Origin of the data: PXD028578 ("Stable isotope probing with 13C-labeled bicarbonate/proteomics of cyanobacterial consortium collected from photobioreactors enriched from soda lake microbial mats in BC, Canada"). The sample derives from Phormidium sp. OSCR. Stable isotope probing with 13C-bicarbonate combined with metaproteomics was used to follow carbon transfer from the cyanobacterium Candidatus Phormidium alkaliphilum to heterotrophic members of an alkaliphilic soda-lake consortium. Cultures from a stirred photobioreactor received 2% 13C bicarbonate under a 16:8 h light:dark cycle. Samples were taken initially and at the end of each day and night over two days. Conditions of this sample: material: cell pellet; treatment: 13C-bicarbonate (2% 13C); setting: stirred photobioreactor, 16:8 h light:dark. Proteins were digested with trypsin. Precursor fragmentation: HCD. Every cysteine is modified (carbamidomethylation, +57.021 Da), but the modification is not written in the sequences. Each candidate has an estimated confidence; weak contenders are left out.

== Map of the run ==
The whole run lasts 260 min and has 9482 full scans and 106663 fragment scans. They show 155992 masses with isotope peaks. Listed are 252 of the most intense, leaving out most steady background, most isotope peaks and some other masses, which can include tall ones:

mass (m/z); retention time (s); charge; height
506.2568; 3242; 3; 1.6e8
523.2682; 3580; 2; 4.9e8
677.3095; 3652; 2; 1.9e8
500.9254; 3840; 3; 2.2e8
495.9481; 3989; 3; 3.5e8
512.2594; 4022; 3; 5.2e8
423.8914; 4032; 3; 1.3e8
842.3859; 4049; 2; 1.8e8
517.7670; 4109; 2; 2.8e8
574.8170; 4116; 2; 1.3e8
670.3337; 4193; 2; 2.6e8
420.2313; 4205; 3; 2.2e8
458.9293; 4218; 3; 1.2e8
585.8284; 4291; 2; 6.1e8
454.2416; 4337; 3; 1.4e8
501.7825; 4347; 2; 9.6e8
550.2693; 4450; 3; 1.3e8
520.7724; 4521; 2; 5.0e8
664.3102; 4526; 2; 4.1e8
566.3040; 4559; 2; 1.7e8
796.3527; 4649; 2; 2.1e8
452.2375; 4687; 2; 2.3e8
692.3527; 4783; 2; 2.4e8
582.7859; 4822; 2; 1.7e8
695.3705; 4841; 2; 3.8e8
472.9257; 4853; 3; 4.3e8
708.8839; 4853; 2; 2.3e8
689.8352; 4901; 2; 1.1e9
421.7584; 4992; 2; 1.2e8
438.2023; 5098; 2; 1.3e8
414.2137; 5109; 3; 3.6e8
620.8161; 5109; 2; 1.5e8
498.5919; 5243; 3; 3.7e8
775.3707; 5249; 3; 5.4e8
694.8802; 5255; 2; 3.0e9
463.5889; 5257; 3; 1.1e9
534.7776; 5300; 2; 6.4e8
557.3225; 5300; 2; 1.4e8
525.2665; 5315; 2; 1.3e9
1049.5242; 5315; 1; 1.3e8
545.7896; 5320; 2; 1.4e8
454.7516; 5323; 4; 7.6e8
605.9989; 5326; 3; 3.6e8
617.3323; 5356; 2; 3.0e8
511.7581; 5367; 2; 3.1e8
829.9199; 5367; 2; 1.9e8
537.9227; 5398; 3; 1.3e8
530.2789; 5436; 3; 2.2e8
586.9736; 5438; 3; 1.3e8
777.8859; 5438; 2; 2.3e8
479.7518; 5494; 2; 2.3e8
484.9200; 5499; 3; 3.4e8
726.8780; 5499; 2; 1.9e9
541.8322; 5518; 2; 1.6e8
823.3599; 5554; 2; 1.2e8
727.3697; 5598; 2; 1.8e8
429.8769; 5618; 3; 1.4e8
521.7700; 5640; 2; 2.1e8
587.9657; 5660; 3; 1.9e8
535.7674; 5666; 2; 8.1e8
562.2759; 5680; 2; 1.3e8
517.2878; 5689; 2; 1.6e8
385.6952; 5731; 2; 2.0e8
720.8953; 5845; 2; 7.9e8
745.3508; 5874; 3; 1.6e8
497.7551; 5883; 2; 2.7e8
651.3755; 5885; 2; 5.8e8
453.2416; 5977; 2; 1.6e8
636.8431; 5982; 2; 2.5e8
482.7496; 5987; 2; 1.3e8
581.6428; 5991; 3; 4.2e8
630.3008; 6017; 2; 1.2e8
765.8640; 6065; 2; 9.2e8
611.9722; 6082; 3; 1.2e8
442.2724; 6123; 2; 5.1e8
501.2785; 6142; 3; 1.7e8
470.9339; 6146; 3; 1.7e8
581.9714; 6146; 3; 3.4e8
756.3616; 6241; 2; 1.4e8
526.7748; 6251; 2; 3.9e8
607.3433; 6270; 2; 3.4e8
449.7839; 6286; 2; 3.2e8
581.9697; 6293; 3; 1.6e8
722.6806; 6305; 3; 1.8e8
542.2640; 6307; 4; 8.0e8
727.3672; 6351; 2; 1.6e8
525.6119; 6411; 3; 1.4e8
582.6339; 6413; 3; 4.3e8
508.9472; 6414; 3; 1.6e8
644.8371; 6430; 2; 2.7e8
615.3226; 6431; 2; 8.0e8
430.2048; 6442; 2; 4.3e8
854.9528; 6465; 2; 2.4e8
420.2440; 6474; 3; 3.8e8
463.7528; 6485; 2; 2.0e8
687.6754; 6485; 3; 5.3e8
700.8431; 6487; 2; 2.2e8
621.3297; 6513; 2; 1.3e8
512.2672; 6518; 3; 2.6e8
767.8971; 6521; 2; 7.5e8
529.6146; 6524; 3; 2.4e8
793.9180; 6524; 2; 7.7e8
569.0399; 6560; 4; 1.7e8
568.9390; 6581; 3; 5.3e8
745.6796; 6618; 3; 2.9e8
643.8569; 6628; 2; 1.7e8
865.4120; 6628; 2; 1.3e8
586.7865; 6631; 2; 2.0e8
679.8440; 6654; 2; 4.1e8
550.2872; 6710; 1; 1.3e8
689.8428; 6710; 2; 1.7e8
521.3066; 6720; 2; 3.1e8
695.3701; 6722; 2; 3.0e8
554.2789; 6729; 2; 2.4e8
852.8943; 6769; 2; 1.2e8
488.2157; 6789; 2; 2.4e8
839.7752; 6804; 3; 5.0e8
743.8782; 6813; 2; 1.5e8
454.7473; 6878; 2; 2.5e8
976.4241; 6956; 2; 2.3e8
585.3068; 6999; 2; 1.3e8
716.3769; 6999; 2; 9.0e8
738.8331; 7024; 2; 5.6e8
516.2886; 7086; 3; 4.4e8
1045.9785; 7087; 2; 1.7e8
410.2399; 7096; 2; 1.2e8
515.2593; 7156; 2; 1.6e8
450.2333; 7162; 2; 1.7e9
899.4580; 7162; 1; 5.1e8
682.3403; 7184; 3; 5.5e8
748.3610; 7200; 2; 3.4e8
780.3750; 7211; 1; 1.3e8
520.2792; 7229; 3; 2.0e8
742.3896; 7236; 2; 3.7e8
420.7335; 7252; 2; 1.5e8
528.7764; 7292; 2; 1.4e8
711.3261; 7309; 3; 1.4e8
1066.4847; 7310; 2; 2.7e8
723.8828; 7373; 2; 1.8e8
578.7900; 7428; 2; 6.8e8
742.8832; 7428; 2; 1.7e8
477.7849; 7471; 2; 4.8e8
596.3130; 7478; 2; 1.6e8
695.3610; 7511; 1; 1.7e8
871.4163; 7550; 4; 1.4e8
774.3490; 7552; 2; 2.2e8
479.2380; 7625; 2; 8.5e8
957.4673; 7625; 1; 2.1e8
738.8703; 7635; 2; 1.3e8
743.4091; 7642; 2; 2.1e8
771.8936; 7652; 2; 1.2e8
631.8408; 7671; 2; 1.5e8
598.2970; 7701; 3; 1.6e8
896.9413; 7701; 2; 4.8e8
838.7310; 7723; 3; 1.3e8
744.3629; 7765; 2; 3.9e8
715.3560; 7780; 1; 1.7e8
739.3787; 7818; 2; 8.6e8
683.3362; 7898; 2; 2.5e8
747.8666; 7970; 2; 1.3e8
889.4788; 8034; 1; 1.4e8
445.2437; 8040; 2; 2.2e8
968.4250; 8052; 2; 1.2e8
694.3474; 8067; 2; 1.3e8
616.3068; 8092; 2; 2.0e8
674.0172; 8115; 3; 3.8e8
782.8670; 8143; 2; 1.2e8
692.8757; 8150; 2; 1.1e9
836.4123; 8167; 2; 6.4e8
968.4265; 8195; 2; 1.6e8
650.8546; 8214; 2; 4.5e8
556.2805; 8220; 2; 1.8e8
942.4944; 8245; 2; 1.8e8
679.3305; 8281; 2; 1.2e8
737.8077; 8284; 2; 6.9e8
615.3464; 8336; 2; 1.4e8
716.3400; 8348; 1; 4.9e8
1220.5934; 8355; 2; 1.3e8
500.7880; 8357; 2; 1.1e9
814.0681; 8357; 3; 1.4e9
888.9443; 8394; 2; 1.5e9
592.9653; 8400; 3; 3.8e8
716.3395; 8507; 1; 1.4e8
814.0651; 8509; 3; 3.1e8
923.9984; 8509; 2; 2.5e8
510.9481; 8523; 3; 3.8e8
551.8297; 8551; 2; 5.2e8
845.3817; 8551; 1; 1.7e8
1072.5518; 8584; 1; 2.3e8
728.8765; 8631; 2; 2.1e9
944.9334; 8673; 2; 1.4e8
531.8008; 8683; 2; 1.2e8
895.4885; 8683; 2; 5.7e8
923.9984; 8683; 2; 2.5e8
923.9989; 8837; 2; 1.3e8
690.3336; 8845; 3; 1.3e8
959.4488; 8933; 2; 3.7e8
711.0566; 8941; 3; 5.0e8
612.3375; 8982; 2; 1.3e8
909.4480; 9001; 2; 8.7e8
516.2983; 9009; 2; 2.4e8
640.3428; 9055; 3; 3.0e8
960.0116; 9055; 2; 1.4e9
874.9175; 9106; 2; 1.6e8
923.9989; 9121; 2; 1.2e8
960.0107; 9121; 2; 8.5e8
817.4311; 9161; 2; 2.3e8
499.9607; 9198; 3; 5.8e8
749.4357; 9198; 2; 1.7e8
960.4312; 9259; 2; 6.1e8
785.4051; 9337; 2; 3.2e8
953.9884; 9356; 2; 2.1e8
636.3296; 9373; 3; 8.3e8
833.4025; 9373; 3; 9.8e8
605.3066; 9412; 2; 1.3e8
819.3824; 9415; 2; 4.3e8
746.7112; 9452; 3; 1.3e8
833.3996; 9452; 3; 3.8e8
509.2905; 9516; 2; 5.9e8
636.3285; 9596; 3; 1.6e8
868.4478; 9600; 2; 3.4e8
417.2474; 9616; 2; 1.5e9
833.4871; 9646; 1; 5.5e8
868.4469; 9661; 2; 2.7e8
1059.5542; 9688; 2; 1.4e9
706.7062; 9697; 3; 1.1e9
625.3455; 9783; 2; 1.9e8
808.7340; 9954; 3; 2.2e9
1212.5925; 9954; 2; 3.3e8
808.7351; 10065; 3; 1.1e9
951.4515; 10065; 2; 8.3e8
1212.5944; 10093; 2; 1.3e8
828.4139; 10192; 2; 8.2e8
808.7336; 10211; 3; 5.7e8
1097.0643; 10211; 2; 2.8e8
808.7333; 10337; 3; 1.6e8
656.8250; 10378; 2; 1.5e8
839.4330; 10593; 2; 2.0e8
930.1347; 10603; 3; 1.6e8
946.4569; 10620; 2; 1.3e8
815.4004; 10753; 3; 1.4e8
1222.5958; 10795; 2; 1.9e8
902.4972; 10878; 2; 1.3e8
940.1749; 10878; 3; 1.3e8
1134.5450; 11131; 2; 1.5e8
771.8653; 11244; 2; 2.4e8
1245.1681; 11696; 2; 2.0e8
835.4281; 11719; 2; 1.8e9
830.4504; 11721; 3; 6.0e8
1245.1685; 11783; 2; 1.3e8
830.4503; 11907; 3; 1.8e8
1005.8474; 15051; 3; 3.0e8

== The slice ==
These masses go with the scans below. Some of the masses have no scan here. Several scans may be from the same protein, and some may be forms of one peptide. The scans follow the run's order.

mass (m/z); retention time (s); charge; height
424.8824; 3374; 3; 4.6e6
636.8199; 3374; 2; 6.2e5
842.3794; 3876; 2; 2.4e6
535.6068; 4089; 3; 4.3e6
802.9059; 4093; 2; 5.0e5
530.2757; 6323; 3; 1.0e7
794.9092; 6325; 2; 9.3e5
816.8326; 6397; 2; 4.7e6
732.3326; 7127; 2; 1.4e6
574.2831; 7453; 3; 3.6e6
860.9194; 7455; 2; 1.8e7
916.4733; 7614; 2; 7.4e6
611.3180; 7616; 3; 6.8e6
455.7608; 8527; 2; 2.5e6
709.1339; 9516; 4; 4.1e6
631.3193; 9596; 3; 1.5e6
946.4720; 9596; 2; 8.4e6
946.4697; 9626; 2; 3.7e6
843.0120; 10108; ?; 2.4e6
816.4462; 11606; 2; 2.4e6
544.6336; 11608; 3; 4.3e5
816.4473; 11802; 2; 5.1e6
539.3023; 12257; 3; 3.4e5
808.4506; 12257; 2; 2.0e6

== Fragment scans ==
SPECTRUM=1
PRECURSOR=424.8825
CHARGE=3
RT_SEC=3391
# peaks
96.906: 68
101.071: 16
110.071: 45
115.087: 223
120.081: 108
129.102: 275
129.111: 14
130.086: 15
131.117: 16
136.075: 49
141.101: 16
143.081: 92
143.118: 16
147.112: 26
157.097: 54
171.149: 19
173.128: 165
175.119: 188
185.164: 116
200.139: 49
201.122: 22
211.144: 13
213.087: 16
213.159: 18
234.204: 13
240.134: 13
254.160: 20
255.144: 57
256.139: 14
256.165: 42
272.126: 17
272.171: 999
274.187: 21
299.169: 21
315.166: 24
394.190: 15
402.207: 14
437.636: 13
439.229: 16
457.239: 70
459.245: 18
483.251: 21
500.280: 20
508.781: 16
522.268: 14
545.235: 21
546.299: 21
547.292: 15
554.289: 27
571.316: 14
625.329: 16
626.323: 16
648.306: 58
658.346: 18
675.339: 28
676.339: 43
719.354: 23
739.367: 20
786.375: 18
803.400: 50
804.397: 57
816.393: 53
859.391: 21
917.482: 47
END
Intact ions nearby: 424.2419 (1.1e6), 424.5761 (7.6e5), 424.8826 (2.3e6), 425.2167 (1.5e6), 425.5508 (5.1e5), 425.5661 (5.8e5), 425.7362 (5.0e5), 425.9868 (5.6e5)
Assigned peaks: 175.119 y1 +R | 272.171 y2 +P | 648.306 y5 +NFD | 719.354 y6 +A | 816.393 y7 +P | 143.081 b2 +AA | 457.239 b5 +AKD | 554.289 b6 +P | 625.329 b7 +A | 739.367 b8 +N | 254.160 y2-H2O | 255.144 y2-NH3 | 439.229 b5-H2O | 115.087 a2 | 200.139 int AK | 213.087 int DP | 315.166 int AKD | 545.235 int PANFD | 120.081 immonium F | 129.111 immonium R
Best candidate: AAAKDPANFDPR
Match probability: 0.99

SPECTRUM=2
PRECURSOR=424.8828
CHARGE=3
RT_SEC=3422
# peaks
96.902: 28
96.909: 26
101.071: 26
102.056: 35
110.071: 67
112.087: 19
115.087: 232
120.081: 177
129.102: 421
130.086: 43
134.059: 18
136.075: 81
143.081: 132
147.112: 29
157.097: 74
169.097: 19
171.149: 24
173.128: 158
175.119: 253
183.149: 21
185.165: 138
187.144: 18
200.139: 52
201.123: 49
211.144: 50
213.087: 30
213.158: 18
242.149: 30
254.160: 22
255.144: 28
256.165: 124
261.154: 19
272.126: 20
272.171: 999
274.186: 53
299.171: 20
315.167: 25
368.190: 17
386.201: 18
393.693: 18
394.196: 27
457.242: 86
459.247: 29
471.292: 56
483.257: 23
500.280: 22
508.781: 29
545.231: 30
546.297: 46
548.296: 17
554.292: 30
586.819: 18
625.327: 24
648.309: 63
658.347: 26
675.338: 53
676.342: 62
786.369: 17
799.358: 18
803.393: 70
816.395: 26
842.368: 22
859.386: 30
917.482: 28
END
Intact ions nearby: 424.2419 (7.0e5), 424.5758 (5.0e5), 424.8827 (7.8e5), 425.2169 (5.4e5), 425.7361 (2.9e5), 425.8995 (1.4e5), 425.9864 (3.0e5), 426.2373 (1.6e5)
The same precursor as scan 1. Shared peaks include that scan's b2, b5, b6, b7, y1, y2, y5 and y7.
Assigned peaks: 175.119 y1 +R | 272.171 y2 +P | 648.309 y5 +NFD | 816.395 y7 +PA | 143.081 b2 +AA | 457.242 b5 +AKD | 554.292 b6 +P | 625.327 b7 +A | 254.160 y2-H2O | 255.144 y2-NH3 | 115.087 a2 | 169.097 int PA | 200.139 int AK | 213.087 int DP | 315.167 int AKD | 386.201 int AAKD | 545.231 int PANFD | 112.087 immonium R-NH3 | 120.081 immonium F
Best candidate: AAAKDPANFDPR
Match probability: 0.99

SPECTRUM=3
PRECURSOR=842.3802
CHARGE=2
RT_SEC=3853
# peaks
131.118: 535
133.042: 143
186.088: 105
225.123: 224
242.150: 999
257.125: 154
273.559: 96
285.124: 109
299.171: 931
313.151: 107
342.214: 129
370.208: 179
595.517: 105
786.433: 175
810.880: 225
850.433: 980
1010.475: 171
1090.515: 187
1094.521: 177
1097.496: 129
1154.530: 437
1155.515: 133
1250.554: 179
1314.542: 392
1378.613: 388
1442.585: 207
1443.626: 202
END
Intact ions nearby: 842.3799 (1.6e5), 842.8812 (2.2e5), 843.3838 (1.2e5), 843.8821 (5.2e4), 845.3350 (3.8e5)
Assigned peaks: 850.433 y8 | 1097.496 y10 +SC | 1314.542 y12 +CG | 242.150 b2 +LQ | 299.171 b3 +G | 370.208 b4 +A | 786.433 y8-CH4SO | 1090.515 y11-CH4SO | 1250.554 y12-CH4SO | 1378.613 y14-CH4SO | 225.123 b2-NH3 | 342.214 a4 | 186.088 int QG | 257.125 int QGA | 133.042 immonium C(cam)
Best candidate: LQGACGSCPSSAM[Oxidation]TLK
Match probability: 0.90

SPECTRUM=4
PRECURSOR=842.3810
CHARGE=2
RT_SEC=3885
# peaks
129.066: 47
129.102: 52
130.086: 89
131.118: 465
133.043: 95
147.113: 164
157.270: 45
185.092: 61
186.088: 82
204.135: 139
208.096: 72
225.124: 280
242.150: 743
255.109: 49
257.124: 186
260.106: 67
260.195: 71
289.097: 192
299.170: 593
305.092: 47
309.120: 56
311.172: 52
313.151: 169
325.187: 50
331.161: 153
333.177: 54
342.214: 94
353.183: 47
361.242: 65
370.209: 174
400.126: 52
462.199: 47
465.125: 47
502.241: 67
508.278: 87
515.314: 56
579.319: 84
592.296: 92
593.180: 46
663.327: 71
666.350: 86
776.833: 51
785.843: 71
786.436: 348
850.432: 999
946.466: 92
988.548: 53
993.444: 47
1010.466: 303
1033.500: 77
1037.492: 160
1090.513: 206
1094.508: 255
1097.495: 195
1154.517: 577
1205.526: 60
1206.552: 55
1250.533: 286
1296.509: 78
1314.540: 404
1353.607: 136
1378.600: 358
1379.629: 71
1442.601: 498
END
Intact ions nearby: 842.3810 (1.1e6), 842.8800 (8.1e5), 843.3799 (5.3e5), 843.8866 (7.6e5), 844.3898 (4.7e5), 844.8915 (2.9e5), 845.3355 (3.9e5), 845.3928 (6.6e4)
The same precursor as scan 3. Shared peaks include scan 3's b2, b3, b4, y8, y10 and y12.
Assigned peaks: 147.113 y1 +K | 260.195 y2 +L | 361.242 y3 +T | 508.278 y4 +M[Oxidation] | 579.319 y5 +A | 666.350 y6 +S | 850.432 y8 +PS | 1010.466 y9 +C | 1097.495 y10 +S | 1154.517 y11 +G | 1314.540 y12 +C | 1442.601 y14 +GA | 785.843 y15²⁺ +Q | 242.150 b2 +LQ | 299.170 b3 +G | 370.209 b4 +A | 129.102 y1-H2O | 130.086 y1-NH3 | 786.436 y8-CH4SO | 946.466 y9-CH4SO | 993.444 y9-NH3 | 1033.500 y10-CH4SO | 1090.513 y11-CH4SO | 1378.600 y14-CH4SO | 776.833 y15-H2O²⁺ | 225.124 b2-NH3 | 353.183 b4-NH3 | 342.214 a4 | 129.066 int GA | 185.092 int PS | 186.088 int QG | 257.124 int QGA | 289.097 int GAC | 305.092 int CGS | 465.125 int CGSC | 133.043 immonium C(cam)
Best candidate: LQGACGSCPSSAM[Oxidation]TLK
Match probability: 0.99

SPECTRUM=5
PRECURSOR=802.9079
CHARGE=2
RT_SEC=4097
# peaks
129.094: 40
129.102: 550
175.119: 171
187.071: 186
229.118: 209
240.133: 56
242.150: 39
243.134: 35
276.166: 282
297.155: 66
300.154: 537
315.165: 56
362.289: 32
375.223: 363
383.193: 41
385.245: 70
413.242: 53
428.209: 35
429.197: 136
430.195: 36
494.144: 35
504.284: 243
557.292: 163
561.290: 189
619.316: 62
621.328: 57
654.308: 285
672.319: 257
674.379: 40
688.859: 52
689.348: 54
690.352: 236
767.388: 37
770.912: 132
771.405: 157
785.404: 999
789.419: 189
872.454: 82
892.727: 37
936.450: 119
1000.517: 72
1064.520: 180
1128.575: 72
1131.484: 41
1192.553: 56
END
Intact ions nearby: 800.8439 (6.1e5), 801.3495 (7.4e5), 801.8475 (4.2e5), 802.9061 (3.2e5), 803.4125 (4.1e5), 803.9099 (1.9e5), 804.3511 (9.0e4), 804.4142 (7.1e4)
Assigned peaks: 175.119 y1 +R | 504.284 y4 +SNK | 619.316 y5 +D | 690.352 y6 +A | 789.419 y7 +V | 936.450 y8 +M[Oxidation] | 1064.520 y9 +Q | 1192.553 y10 +Q | 688.859 y12²⁺ +AL | 229.118 b2 +LD | 300.154 b3 +A | 413.242 b4 +L | 771.405 y7-H2O | 872.454 y8-CH4SO | 1000.517 y9-CH4SO | 1128.575 y10-CH4SO | 385.245 a4 | 770.912 precursor-CH4SO²⁺
Best candidate: LDALQQM[Oxidation]VADSNKR
Match probability: 0.99

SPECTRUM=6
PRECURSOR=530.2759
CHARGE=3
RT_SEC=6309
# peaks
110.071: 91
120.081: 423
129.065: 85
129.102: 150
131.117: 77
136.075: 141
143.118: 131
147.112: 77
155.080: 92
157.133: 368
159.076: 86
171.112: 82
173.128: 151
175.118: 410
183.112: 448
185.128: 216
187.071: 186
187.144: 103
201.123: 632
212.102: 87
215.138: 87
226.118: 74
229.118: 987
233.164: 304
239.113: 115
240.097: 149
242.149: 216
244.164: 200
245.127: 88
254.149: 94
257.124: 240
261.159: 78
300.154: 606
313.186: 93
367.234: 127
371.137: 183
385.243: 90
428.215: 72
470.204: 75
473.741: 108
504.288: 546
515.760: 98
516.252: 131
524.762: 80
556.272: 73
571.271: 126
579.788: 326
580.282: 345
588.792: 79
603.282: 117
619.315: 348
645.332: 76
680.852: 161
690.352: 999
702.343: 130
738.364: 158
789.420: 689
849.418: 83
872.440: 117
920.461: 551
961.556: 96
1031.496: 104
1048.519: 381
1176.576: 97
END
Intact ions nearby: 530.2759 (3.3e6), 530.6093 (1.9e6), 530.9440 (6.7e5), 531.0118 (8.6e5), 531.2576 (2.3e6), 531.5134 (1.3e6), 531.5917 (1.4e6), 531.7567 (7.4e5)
Against scan 5, this peptide measures about 16.00 Da lighter. Recurring here: scan 5's b2, b3, y1, y4, y5, y6 and y7. Moved by the same mass, divided by the ion's charge: scan 5's y8 to 920.461, y9 to 1048.519, y10 to 1176.576, y12²⁺ to 680.852.
Assigned peaks: 175.118 y1 +R | 504.288 y4 +SNK | 619.315 y5 +D | 690.352 y6 +A | 789.420 y7 +V | 920.461 y8 +M | 1048.519 y9 +Q | 524.762 y9²⁺ | 1176.576 y10 +Q | 588.792 y10²⁺ | 645.332 y11²⁺ +L | 680.852 y12²⁺ +A | 738.364 y13²⁺ +D | 229.118 b2 +LD | 300.154 b3 +A | 1031.496 y9-NH3 | 515.760 y9-H2O²⁺ | 516.252 y9-NH3²⁺ | 579.788 y10-H2O²⁺ | 580.282 y10-NH3²⁺ | 201.123 a2 | 143.118 int VA-CO | 157.133 int AL-CO | 159.076 int DA-CO | 171.112 int VA | 185.128 int AL | 187.071 int DA | 242.149 int LQ | 257.124 int QQ | 313.186 int ALQ | 428.215 int DALQ
Best candidate: LDALQQMVADSNKR
Match probability: 0.99

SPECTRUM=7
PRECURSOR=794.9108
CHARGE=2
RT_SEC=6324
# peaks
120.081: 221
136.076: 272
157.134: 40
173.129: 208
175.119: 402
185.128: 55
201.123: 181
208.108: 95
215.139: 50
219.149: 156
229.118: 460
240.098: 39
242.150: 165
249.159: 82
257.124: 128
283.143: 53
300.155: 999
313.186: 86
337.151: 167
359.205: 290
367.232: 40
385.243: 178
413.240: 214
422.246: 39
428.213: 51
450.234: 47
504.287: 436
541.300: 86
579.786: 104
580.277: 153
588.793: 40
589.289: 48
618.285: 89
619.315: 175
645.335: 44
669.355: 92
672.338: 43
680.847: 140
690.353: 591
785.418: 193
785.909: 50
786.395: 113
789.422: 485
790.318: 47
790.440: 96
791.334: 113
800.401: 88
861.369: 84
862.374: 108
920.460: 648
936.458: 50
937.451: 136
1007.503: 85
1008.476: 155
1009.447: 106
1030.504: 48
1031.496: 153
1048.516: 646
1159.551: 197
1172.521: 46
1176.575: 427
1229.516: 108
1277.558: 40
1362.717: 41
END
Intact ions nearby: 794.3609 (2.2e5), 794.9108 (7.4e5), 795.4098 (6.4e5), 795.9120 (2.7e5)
Same neutral mass as scan 6, in a different charge state and at about the same time. Shared peaks include scan 6's y6, y7, y8, y9, y10, y10²⁺, y11²⁺ and y12²⁺.
Assigned peaks: 175.119 y1 +R | 504.287 y4 +SNK | 619.315 y5 +D | 690.353 y6 +A | 789.422 y7 +V | 920.460 y8 +M | 1048.516 y9 +Q | 1176.575 y10 +Q | 588.793 y10²⁺ | 645.335 y11²⁺ +L | 680.847 y12²⁺ +A | 229.118 b2 +LD | 300.155 b3 +A | 413.240 b4 +L | 541.300 b5 +Q | 669.355 b6 +Q | 800.401 b7 +M | 672.338 y6-H2O | 1030.504 y9-H2O | 1031.496 y9-NH3 | 1159.551 y10-NH3 | 579.786 y10-H2O²⁺ | 580.277 y10-NH3²⁺ | 201.123 a2 | 385.243 a4 | 785.909 precursor-H2O²⁺ | 786.395 precursor-NH3²⁺ | 157.134 int AL-CO | 185.128 int AL | 242.150 int LQ | 257.124 int QQ | 313.186 int ALQ | 428.213 int DALQ
Best candidate: LDALQQMVADSNKR
Match probability: 0.99

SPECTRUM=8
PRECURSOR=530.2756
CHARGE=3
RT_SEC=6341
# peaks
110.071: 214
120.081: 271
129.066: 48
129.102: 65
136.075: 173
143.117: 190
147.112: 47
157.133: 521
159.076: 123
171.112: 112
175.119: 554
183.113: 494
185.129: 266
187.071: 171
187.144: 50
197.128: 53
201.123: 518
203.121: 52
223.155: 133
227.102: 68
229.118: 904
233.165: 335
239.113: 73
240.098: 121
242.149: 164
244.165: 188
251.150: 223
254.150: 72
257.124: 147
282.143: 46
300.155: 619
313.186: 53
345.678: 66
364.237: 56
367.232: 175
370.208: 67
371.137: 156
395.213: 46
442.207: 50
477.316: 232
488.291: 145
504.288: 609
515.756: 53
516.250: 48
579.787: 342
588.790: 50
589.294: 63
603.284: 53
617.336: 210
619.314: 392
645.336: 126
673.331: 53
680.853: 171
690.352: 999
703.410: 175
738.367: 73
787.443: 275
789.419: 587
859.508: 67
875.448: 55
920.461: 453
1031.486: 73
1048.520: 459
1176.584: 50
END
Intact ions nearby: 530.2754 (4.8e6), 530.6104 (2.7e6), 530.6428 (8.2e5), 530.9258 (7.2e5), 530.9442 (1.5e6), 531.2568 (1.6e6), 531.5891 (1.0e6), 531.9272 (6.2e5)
The same precursor as scan 6. Recurring here: scan 6's y7, y8, y9, y10, y10²⁺, y11²⁺, y12²⁺ and y13²⁺.
Assigned peaks: 175.119 y1 +R | 504.288 y4 +SNK | 619.314 y5 +D | 690.352 y6 +A | 345.678 y6²⁺ | 789.419 y7 +V | 395.213 y7²⁺ | 920.461 y8 +M | 1048.520 y9 +Q | 1176.584 y10 +Q | 588.790 y10²⁺ | 645.336 y11²⁺ +L | 680.853 y12²⁺ +A | 738.367 y13²⁺ +D | 229.118 b2 +LD | 300.155 b3 +A | 673.331 y6-NH3 | 1031.486 y9-NH3 | 515.756 y9-H2O²⁺ | 516.250 y9-NH3²⁺ | 579.787 y10-H2O²⁺ | 282.143 b3-H2O | 201.123 a2 | 143.117 int VA-CO | 157.133 int AL-CO | 159.076 int DA-CO | 171.112 int VA | 185.129 int AL | 187.071 int DA | 242.149 int LQ | 257.124 int QQ | 313.186 int ALQ | 370.208 int LQQ | 589.294 y10²⁺+i
Best candidate: LDALQQMVADSNKR
Match probability: 0.99

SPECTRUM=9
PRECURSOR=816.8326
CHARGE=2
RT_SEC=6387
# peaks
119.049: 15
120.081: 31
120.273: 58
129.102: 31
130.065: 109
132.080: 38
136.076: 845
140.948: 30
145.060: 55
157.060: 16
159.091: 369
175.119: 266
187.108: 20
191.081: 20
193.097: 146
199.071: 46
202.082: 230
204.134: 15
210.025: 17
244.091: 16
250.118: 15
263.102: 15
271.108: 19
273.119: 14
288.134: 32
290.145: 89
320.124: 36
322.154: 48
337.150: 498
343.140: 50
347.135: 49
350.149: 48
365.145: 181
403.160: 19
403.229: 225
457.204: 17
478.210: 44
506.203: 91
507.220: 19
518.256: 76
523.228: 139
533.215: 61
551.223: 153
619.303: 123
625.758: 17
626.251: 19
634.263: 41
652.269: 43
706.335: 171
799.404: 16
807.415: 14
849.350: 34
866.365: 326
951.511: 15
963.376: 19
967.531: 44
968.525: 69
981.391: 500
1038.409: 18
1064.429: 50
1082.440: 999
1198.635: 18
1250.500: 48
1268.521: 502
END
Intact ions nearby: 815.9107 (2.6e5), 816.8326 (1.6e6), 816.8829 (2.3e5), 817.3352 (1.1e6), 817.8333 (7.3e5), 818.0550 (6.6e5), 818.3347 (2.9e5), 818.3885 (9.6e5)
Assigned peaks: 175.119 y1 +R | 290.145 y2 +D | 403.229 y3 +L | 518.256 y4 +D | 619.303 y5 +T | 706.335 y6 +S | 866.365 y7 +C | 981.391 y8 +D | 1082.440 y9 +T | 1268.521 y10 +W | 145.060 b2 +SG | 202.082 b3 +G | 365.145 b4 +Y | 551.223 b5 +W | 652.269 b6 +T | 273.119 y2-NH3 | 963.376 y8-H2O | 1064.429 y9-H2O | 1250.500 y10-H2O | 625.758 y10-H2O²⁺ | 626.251 y10-NH3²⁺ | 347.135 b4-H2O | 533.215 b5-H2O | 634.263 b6-H2O | 337.150 a4 | 523.228 a5 | 288.134 int WT | 322.154 int YW-CO | 350.149 int YW | 403.160 int WTD | 136.076 immonium Y | 159.091 immonium W
Best candidate: SGGYWTDCSTDLDR
Match probability: 0.99

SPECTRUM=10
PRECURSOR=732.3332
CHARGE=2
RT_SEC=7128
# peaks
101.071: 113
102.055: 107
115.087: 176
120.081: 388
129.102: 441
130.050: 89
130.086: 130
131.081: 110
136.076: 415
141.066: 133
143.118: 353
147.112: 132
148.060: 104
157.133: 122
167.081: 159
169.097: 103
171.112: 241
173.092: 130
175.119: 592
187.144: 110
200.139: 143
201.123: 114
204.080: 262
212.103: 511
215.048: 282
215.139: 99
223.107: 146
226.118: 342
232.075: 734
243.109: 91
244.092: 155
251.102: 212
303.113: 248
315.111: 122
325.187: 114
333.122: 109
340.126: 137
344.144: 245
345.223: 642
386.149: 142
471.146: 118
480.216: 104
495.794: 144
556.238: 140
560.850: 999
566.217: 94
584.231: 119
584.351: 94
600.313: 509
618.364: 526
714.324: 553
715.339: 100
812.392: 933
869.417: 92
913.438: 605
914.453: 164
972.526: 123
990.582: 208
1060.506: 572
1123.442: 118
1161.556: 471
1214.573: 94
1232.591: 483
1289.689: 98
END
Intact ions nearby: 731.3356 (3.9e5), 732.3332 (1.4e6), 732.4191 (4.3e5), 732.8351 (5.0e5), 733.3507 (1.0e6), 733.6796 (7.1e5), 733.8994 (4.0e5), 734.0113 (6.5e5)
Assigned peaks: 175.119 y1 +R | 600.313 y4 +YYV | 715.339 y5 +D | 812.392 y6 +P | 913.438 y7 +T | 1060.506 y8 +F | 1161.556 y9 +T | 1232.591 y10 +A | 232.075 b2 +AC | 303.113 b3 +A | 1214.573 y10-H2O | 386.149 b4-H2O | 204.080 a2 | 315.111 int CAT-H2O | 333.122 int CAT | 120.081 immonium F | 136.076 immonium Y
Best candidate: ACATFTPDYYVR
Match probability: 0.99

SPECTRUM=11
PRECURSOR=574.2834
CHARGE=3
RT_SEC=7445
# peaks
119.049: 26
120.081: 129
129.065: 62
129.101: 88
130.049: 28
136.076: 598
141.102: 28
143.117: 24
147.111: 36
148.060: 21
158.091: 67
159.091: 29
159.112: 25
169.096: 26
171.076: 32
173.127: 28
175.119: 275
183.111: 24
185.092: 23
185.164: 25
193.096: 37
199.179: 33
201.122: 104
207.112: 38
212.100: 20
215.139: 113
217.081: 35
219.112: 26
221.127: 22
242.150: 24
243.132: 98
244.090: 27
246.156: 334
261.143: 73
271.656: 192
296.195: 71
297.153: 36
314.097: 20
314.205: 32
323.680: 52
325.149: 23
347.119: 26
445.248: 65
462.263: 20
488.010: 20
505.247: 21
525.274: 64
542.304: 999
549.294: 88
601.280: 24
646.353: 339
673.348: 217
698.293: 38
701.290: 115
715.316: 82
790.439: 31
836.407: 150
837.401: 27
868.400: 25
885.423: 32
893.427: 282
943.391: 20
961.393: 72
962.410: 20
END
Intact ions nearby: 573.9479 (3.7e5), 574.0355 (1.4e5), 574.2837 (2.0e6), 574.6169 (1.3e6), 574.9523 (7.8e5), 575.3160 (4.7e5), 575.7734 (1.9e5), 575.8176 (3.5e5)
Assigned peaks: 175.119 y1 +R | 246.156 y2 +A | 445.248 y4 +AQ | 542.304 y5 +P | 271.656 y5²⁺ | 836.407 y7 +FM[Oxidation] | 893.427 y8 +G | 243.132 b2 +LE | 601.280 b6 | 715.316 b7 +N | 885.423 b9 +IG | 158.091 y1-NH3 | 525.274 y5-NH3 | 673.348 y13-H2O²⁺ | 698.293 b7-NH3 | 868.400 b9-NH3 | 215.139 a2 | 141.102 int PA-CO | 169.096 int PA | 297.153 int PAQ | 120.081 immonium F
Best candidate: LEDSVGNIGFM[Oxidation]PAQAR
Match probability: 0.99

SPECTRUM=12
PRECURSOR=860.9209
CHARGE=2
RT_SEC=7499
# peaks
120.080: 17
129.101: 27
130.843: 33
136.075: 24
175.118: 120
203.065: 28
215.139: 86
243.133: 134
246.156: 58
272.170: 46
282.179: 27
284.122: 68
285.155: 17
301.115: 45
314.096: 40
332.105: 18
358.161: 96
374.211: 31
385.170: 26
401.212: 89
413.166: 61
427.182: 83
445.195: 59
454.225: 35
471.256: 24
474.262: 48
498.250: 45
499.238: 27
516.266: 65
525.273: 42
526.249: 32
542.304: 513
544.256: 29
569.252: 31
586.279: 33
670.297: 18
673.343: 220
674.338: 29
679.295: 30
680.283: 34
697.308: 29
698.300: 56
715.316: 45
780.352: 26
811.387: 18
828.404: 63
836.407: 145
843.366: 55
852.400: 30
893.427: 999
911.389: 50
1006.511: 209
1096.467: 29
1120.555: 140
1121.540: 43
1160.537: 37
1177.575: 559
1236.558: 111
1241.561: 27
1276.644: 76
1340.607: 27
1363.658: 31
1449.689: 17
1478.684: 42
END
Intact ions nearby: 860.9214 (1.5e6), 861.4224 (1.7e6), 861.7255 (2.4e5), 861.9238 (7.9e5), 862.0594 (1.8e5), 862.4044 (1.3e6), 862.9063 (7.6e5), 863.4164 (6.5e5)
The same neutral mass as scan 11, in a different charge state. Shared peaks include that scan's b2, y1, y2, y5, y7 and y8.
Assigned peaks: 175.118 y1 +R | 246.156 y2 +A | 374.211 y3 +Q | 542.304 y5 +PA | 836.407 y7 +FM[Oxidation] | 893.427 y8 +G | 1006.511 y9 +I | 1120.555 y10 +N | 1177.575 y11 +G | 1276.644 y12 +V | 243.133 b2 +LE | 358.161 b3 +D | 445.195 b4 +S | 544.256 b5 +V | 828.404 b8 +GNI | 525.273 y5-NH3 | 673.343 y13-H2O²⁺ | 427.182 b4-H2O | 526.249 b5-H2O | 697.308 b7-H2O | 698.300 b7-NH3 | 811.387 b8-NH3 | 215.139 a2 | 516.266 a5 | 852.400 precursor-NH3²⁺ | 203.065 int DS | 285.155 int GNI | 314.096 int EDS-H2O | 332.105 int EDS | 120.080 immonium F
Best candidate: LEDSVGNIGFM[Oxidation]PAQAR
Match probability: 0.99

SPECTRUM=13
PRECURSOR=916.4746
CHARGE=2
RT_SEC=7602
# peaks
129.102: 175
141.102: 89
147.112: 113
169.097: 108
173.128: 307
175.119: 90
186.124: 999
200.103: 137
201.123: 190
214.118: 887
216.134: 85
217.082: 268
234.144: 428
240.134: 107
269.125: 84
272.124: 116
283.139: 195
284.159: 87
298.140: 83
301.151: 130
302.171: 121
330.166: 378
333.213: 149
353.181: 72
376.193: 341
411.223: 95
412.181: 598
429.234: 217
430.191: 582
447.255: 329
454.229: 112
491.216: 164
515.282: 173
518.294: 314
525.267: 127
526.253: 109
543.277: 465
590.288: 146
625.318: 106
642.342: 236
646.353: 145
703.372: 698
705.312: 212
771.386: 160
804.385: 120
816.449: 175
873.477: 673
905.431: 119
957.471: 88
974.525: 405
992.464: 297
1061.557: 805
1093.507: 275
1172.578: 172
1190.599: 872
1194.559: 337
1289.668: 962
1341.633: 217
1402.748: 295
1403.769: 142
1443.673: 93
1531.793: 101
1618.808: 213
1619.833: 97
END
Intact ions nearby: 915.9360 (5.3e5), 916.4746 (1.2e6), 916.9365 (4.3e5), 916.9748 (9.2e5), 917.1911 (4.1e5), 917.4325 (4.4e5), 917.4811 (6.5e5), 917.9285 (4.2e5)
Assigned peaks: 147.112 y1 +K | 234.144 y2 +S | 333.213 y3 +V | 447.255 y4 +N | 518.294 y5 +A | 646.353 y6 +Q | 703.372 y7 +G | 816.449 y8 +L | 873.477 y9 +G | 974.525 y10 +T | 1061.557 y11 +S | 1190.599 y12 +E | 1289.668 y13 +V | 1402.748 y14 +I | 1531.793 y15 +E | 214.118 b2 +NV | 301.151 b3 +S | 430.191 b4 +E | 543.277 b5 +I | 642.342 b6 +V | 771.386 b7 +E | 129.102 y1-H2O | 216.134 y2-H2O | 1172.578 y12-H2O | 283.139 b3-H2O | 412.181 b4-H2O | 525.267 b5-H2O | 526.253 b5-NH3 | 625.318 b6-NH3 | 186.124 a2 | 515.282 a5 | 200.103 int QA | 217.082 int SE | 330.166 int SEI | 429.234 int VSEI
Best candidate: NVSEIVESTGLGQANVSK
Match probability: 0.99

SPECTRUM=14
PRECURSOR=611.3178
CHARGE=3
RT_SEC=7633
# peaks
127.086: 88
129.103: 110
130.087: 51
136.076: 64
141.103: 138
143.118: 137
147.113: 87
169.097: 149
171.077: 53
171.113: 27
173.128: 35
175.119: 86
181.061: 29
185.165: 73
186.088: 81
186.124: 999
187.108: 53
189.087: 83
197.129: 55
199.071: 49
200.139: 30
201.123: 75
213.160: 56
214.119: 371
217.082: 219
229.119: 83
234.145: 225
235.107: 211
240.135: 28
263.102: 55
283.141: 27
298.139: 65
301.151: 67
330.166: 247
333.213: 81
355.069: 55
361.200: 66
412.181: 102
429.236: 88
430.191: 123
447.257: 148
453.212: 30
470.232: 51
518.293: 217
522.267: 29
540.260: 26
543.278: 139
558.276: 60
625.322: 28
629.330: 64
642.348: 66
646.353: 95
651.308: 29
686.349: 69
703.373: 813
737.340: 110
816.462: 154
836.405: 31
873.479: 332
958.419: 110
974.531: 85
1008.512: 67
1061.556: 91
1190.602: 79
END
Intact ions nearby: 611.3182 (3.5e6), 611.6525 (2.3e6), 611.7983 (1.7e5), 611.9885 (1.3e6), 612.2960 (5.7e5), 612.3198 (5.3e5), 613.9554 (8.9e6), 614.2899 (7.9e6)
The same neutral mass as scan 13, at another charge. Shared peaks include scan 13's y5, y6, y7, y8, y9, y10, y11 and y12.
Assigned peaks: 147.113 y1 +K | 234.145 y2 +S | 333.213 y3 +V | 447.257 y4 +N | 518.293 y5 +A | 646.353 y6 +Q | 703.373 y7 +G | 816.462 y8 +L | 873.479 y9 +G | 974.531 y10 +T | 1061.556 y11 +S | 1190.602 y12 +E | 214.119 b2 +NV | 301.151 b3 +S | 430.191 b4 +E | 543.278 b5 +I | 642.348 b6 +V | 129.103 y1-H2O | 130.087 y1-NH3 | 629.330 y6-NH3 | 686.349 y7-NH3 | 283.141 b3-H2O | 412.181 b4-H2O | 625.322 b6-NH3 | 186.124 a2 | 143.118 int GL-CO | 169.097 int VS-H2O | 171.077 int ST-H2O | 171.113 int GL | 185.165 int IV-CO | 186.088 int GQ | 187.108 int VS | 189.087 int ST | 199.071 int SE-H2O | 201.123 int VE-CO | 213.160 int IV | 217.082 int SE | 229.119 int VE | 330.166 int SEI | 429.236 int VSEI
Best candidate: NVSEIVESTGLGQANVSK
Match probability: 0.99

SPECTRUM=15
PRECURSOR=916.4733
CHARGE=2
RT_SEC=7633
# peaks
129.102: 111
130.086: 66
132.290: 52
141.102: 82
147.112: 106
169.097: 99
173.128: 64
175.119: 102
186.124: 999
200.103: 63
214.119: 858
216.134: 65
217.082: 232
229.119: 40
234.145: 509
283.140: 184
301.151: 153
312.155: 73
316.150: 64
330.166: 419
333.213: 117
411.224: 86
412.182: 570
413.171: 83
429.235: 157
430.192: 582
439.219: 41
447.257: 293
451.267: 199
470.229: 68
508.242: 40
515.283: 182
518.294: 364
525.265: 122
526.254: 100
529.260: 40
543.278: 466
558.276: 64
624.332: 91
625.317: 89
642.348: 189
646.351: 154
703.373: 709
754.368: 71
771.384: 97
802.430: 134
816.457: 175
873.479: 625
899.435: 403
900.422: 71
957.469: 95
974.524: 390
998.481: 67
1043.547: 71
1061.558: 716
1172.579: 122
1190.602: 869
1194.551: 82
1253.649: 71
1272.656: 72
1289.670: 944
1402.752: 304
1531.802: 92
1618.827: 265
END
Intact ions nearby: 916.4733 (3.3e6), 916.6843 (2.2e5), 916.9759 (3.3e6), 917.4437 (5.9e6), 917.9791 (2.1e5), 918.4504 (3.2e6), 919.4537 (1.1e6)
The same neutral mass as scan 14, at another charge and at about the same time. Shared peaks include scan 14's y5, y6, y7, y8, y9, y10, y11 and y12.
Assigned peaks: 147.112 y1 +K | 234.145 y2 +S | 333.213 y3 +V | 447.257 y4 +N | 518.294 y5 +A | 646.351 y6 +Q | 703.373 y7 +G | 816.457 y8 +L | 873.479 y9 +G | 974.524 y10 +T | 1061.558 y11 +S | 1190.602 y12 +E | 1289.670 y13 +V | 1402.752 y14 +I | 1531.802 y15 +E | 1618.827 y16 +S | 214.119 b2 +NV | 301.151 b3 +S | 430.192 b4 +E | 543.278 b5 +I | 642.348 b6 +V | 771.384 b7 +E | 129.102 y1-H2O | 130.086 y1-NH3 | 216.134 y2-H2O | 1043.547 y11-H2O | 283.140 b3-H2O | 412.182 b4-H2O | 525.265 b5-H2O | 526.254 b5-NH3 | 624.332 b6-H2O | 625.317 b6-NH3 | 754.368 b7-NH3 | 998.481 b10-H2O | 186.124 a2 | 515.283 a5 | 200.103 int QA | 217.082 int SE | 229.119 int VE | 312.155 int SEI-H2O | 316.150 int VSE | 330.166 int SEI | 429.235 int VSEI
Best candidate: NVSEIVESTGLGQANVSK
Match probability: 0.99

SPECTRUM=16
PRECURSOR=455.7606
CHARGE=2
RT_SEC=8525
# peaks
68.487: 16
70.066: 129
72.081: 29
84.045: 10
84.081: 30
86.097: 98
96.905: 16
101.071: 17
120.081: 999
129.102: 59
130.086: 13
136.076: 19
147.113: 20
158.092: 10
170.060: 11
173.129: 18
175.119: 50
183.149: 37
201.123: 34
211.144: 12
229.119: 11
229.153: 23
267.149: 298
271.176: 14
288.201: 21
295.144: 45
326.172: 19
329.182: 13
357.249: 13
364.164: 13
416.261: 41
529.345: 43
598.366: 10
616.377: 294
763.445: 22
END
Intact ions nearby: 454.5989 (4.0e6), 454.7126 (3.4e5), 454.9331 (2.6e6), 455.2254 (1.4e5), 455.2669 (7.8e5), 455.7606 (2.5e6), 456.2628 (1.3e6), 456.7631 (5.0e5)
Assigned peaks: 175.119 y1 +R | 288.201 y2 +L | 416.261 y3 +Q | 529.345 y4 +L | 616.377 y5 +S | 763.445 y6 +F | 295.144 b2 +FF | 158.092 y1-NH3 | 271.176 y2-NH3 | 598.366 y5-H2O | 364.164 b3-H2O | 267.149 a2 | 173.129 int SL-CO | 201.123 int SL | 329.182 int SLQ | 84.045 immonium Q-NH3 | 86.097 immonium L/I | 101.071 immonium Q | 120.081 immonium F
Best candidate: FFSLQLR
Match probability: 0.99

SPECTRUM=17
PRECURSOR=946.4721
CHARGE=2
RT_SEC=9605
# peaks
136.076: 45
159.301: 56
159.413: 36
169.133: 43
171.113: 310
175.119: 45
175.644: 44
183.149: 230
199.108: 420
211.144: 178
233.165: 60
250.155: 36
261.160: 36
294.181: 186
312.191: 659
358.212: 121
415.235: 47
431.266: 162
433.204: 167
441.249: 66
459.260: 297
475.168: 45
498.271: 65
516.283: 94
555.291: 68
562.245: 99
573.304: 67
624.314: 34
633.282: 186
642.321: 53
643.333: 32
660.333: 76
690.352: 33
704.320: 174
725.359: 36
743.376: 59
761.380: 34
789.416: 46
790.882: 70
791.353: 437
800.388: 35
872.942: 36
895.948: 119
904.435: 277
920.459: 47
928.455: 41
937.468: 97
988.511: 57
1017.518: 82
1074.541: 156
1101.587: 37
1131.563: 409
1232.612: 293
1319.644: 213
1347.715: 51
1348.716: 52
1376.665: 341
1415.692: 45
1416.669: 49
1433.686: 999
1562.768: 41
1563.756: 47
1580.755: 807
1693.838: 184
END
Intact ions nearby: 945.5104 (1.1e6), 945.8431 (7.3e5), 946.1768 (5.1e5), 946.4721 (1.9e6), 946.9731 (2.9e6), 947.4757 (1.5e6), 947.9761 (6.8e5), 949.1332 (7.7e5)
Assigned peaks: 433.204 y3 +REE | 562.245 y4 +E | 633.282 y5 +A | 704.320 y6 +A | 791.353 y7 +S | 904.435 y8 +L | 1017.518 y9 +L | 1074.541 y10 +G | 1131.563 y11 +G | 1232.612 y12 +T | 1319.644 y13 +S | 1376.665 y14 +G | 1433.686 y15 +G | 1580.755 y16 +F | 790.882 y16²⁺ | 1693.838 y17 +I | 895.948 y18²⁺ +P | 199.108 b2 +TP | 312.191 b3 +I | 459.260 b4 +F | 516.283 b5 +G | 573.304 b6 +G | 660.333 b7 +S | 761.380 b8 +T | 988.511 b11 +GGL | 1101.587 b12 +L | 872.942 b18²⁺ | 1416.669 y15-NH3 | 294.181 b3-H2O | 441.249 b4-H2O | 498.271 b5-H2O | 555.291 b6-H2O | 642.321 b7-H2O | 743.376 b8-H2O | 800.388 b9-H2O | 171.113 a2 | 431.266 a4 | 937.468 precursor-H2O²⁺ | 183.149 int PI-CO | 211.144 int PI | 233.165 int IF-CO | 261.160 int IF | 358.212 int PIF | 415.235 int PIFG
Best candidate: TPIFGGSTGGLLSAAEREE
Match probability: 0.99

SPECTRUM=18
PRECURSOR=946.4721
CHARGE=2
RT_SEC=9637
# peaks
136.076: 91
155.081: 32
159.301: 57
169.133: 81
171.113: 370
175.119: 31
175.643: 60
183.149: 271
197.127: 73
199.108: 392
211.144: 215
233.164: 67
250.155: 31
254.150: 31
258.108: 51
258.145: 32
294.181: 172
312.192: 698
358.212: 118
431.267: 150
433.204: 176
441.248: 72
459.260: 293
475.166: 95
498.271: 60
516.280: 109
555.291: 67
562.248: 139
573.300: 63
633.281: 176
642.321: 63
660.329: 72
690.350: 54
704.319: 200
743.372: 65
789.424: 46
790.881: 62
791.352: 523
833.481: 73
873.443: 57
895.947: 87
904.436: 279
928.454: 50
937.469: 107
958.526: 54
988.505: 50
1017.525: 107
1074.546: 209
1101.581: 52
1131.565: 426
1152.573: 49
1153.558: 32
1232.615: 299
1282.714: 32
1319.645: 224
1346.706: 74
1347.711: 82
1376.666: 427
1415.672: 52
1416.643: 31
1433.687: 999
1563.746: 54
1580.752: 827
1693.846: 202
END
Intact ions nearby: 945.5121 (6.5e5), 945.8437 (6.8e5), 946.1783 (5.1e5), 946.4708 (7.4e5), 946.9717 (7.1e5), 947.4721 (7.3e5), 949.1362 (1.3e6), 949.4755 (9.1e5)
The same precursor as scan 17. Recurring here: scan 17's y12, y13, y14, y15, y16, y16²⁺, y17 and y18²⁺.
Assigned peaks: 433.204 y3 +REE | 562.248 y4 +E | 633.281 y5 +A | 704.319 y6 +A | 791.352 y7 +S | 904.436 y8 +L | 1017.525 y9 +L | 1074.546 y10 +G | 1131.565 y11 +G | 1232.615 y12 +T | 1319.645 y13 +S | 1376.666 y14 +G | 1433.687 y15 +G | 1580.752 y16 +F | 790.881 y16²⁺ | 1693.846 y17 +I | 895.947 y18²⁺ +P | 199.108 b2 +TP | 312.192 b3 +I | 459.260 b4 +F | 516.280 b5 +G | 573.300 b6 +G | 660.329 b7 +S | 988.505 b11 | 1101.581 b12 +L | 1415.672 y15-H2O | 1416.643 y15-NH3 | 1563.746 y16-NH3 | 294.181 b3-H2O | 441.248 b4-H2O | 498.271 b5-H2O | 555.291 b6-H2O | 642.321 b7-H2O | 743.372 b8-H2O | 171.113 a2 | 431.267 a4 | 937.469 precursor-H2O²⁺ | 183.149 int PI-CO | 211.144 int PI | 358.212 int PIF
Best candidate: TPIFGGSTGGLLSAAEREE
Match probability: 0.99

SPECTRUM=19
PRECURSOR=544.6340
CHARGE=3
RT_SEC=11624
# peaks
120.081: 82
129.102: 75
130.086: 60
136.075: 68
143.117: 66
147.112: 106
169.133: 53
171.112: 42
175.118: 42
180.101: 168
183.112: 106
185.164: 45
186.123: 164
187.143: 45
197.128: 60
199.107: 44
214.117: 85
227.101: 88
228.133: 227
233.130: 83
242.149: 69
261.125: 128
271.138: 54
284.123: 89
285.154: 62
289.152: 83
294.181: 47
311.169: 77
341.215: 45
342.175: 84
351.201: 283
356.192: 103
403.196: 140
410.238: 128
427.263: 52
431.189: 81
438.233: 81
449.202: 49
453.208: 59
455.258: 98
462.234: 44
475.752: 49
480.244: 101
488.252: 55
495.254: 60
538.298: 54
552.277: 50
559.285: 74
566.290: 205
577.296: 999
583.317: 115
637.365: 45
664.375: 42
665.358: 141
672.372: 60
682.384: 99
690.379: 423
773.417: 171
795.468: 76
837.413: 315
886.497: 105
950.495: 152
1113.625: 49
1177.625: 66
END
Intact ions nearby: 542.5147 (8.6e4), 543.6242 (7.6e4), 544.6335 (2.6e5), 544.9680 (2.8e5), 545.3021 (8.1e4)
Assigned peaks: 147.112 y1 +K | 294.181 y2 +F | 351.201 y3 +G | 480.244 y4 +E | 577.296 y5 +P | 289.152 y5²⁺ | 690.379 y6 +L | 837.413 y7 +M[Oxidation] | 950.495 y8 +L | 475.752 y8²⁺ | 1177.625 y11 +GAV | 242.149 b3 +AGL | 356.192 b4 +N | 455.258 b5 +V | 583.317 b7 +GA | 682.384 b8 +V | 795.468 b9 +L | 129.102 y1-H2O | 130.086 y1-NH3 | 462.234 y4-H2O | 559.285 y5-H2O | 672.372 y6-H2O | 773.417 y7-CH4SO | 886.497 y8-CH4SO | 1113.625 y11-CH4SO | 438.233 b5-NH3 | 495.254 b6-NH3 | 566.290 b7-NH3 | 664.375 b8-H2O | 665.358 b8-NH3 | 427.263 a5 | 143.117 int GL-CO | 171.112 int GL | 186.123 int NV-CO | 199.107 int PE-CO | 214.117 int NV | 227.101 int PE | 228.133 int LN | 233.130 int LM[Oxidation]-CO | 261.125 int LM[Oxidation] | 271.138 int NVG | 284.123 int PEG | 285.154 int GLN | 341.215 int GAVL | 342.175 int NVGA | 431.189 int PEGF | 120.081 immonium F
Best candidate: AGLNVGAVLM[Oxidation]LPEGFK
Match probability: 0.99

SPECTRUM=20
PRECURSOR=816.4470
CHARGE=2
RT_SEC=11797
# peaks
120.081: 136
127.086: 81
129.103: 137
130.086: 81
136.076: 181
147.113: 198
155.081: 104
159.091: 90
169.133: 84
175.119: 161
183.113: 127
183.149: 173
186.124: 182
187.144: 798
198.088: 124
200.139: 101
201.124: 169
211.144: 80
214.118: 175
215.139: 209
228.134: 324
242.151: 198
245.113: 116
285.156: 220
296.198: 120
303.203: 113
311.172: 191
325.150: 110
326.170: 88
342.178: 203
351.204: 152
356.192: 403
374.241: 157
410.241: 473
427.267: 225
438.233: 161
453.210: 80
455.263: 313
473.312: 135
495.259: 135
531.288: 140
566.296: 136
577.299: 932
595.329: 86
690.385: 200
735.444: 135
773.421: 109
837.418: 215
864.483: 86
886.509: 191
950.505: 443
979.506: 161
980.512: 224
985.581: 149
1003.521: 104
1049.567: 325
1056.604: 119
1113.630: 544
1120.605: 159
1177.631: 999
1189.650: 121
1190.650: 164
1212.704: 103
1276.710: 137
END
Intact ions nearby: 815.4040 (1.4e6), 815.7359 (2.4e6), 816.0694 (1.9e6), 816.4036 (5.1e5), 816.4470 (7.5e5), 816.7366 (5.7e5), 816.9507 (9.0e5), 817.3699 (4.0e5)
The same neutral mass as scan 19, in a different charge state, but 3 min later. Recurring here: that scan's b5, y1, y3, y5, y6, y7, y8 and y11.
Assigned peaks: 147.113 y1 +K | 351.204 y3 +GF | 577.299 y5 +PE | 690.385 y6 +L | 837.418 y7 +M[Oxidation] | 950.505 y8 +L | 1049.567 y9 +V | 1120.605 y10 +A | 1177.631 y11 +G | 1276.710 y12 +V | 242.151 b3 +AGL | 356.192 b4 +N | 455.263 b5 +V | 129.103 y1-H2O | 130.086 y1-NH3 | 773.421 y7-CH4SO | 886.509 y8-CH4SO | 1113.630 y11-CH4SO | 1212.704 y12-CH4SO | 438.233 b5-NH3 | 495.259 b6-NH3 | 566.296 b7-NH3 | 427.267 a5 | 183.149 int LP-CO | 186.124 int NV-CO | 200.139 int LN-CO | 211.144 int LP | 214.118 int NV | 228.134 int LN | 285.156 int GLN | 342.178 int NVGA | 120.081 immonium F
Best candidate: AGLNVGAVLM[Oxidation]LPEGFK
Match probability: 0.99

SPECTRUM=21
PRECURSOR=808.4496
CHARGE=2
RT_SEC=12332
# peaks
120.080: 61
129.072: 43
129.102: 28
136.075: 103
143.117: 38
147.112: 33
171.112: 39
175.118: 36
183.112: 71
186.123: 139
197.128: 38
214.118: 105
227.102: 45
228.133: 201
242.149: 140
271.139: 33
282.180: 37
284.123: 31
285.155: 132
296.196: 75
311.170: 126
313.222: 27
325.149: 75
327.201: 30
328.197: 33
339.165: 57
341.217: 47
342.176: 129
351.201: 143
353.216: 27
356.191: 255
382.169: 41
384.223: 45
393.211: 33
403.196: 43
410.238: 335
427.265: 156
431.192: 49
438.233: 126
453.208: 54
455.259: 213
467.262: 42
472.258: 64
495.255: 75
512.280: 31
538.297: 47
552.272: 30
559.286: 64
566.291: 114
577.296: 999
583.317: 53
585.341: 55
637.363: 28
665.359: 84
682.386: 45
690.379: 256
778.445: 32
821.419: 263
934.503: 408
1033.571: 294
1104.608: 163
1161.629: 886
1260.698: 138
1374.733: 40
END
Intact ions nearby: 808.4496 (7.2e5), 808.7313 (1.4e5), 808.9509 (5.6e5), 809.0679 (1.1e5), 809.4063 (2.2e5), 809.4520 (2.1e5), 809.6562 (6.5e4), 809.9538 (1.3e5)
Relative to scan 20, the neutral mass is about 15.99 Da lighter. Recurring here: that scan's b3, b4, b5, y1, y3, y5 and y6. Moved by the same mass: that scan's y7 to 821.419, y8 to 934.503, y9 to 1033.571, y10 to 1104.608, y11 to 1161.629.
Assigned peaks: 147.112 y1 +K | 351.201 y3 +GF | 577.296 y5 +PE | 690.379 y6 +L | 821.419 y7 +M | 934.503 y8 +L | 1033.571 y9 +V | 1104.608 y10 +A | 1161.629 y11 +G | 1260.698 y12 +V | 1374.733 y13 +N | 242.149 b3 +AGL | 356.191 b4 +N | 455.259 b5 +V | 512.280 b6 +G | 583.317 b7 +A | 682.386 b8 +V | 129.102 y1-H2O | 559.286 y5-H2O | 339.165 b4-NH3 | 438.233 b5-NH3 | 495.255 b6-NH3 | 566.291 b7-NH3 | 665.359 b8-NH3 | 778.445 b9-NH3 | 328.197 a4 | 427.265 a5 | 143.117 int GL-CO | 171.112 int GL | 186.123 int NV-CO | 214.118 int NV | 227.102 int PE | 228.133 int LN | 271.139 int NVG | 284.123 int PEG | 285.155 int GLN | 327.201 int LNV | 341.217 int GAVL | 342.176 int NVGA | 384.223 int GLNV | 431.192 int PEGF | 120.080 immonium F
Best candidate: AGLNVGAVLMLPEGFK
Match probability: 0.99

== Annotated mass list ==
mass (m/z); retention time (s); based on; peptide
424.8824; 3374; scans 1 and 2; AAAKDPANFDPR
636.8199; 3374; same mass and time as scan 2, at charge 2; AAAKDPANFDPR
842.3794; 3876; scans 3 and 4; LQGACGSCPSSAM[Oxidation]TLK
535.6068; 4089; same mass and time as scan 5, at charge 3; LDALQQM[Oxidation]VADSNKR
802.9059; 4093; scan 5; LDALQQM[Oxidation]VADSNKR
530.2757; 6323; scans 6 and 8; LDALQQMVADSNKR
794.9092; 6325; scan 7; LDALQQMVADSNKR
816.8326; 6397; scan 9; SGGYWTDCSTDLDR
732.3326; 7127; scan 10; ACATFTPDYYVR
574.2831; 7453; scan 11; LEDSVGNIGFM[Oxidation]PAQAR
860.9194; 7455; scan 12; LEDSVGNIGFM[Oxidation]PAQAR
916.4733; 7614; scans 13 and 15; NVSEIVESTGLGQANVSK
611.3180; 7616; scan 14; NVSEIVESTGLGQANVSK
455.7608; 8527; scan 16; FFSLQLR
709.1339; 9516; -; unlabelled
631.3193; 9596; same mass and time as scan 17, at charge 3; TPIFGGSTGGLLSAAEREE
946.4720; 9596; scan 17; TPIFGGSTGGLLSAAEREE
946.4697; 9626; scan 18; TPIFGGSTGGLLSAAEREE
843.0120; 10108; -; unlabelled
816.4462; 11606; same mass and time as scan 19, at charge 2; AGLNVGAVLM[Oxidation]LPEGFK
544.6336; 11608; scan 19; AGLNVGAVLM[Oxidation]LPEGFK
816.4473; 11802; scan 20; AGLNVGAVLM[Oxidation]LPEGFK
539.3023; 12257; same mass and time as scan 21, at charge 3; AGLNVGAVLMLPEGFK
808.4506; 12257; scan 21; AGLNVGAVLMLPEGFK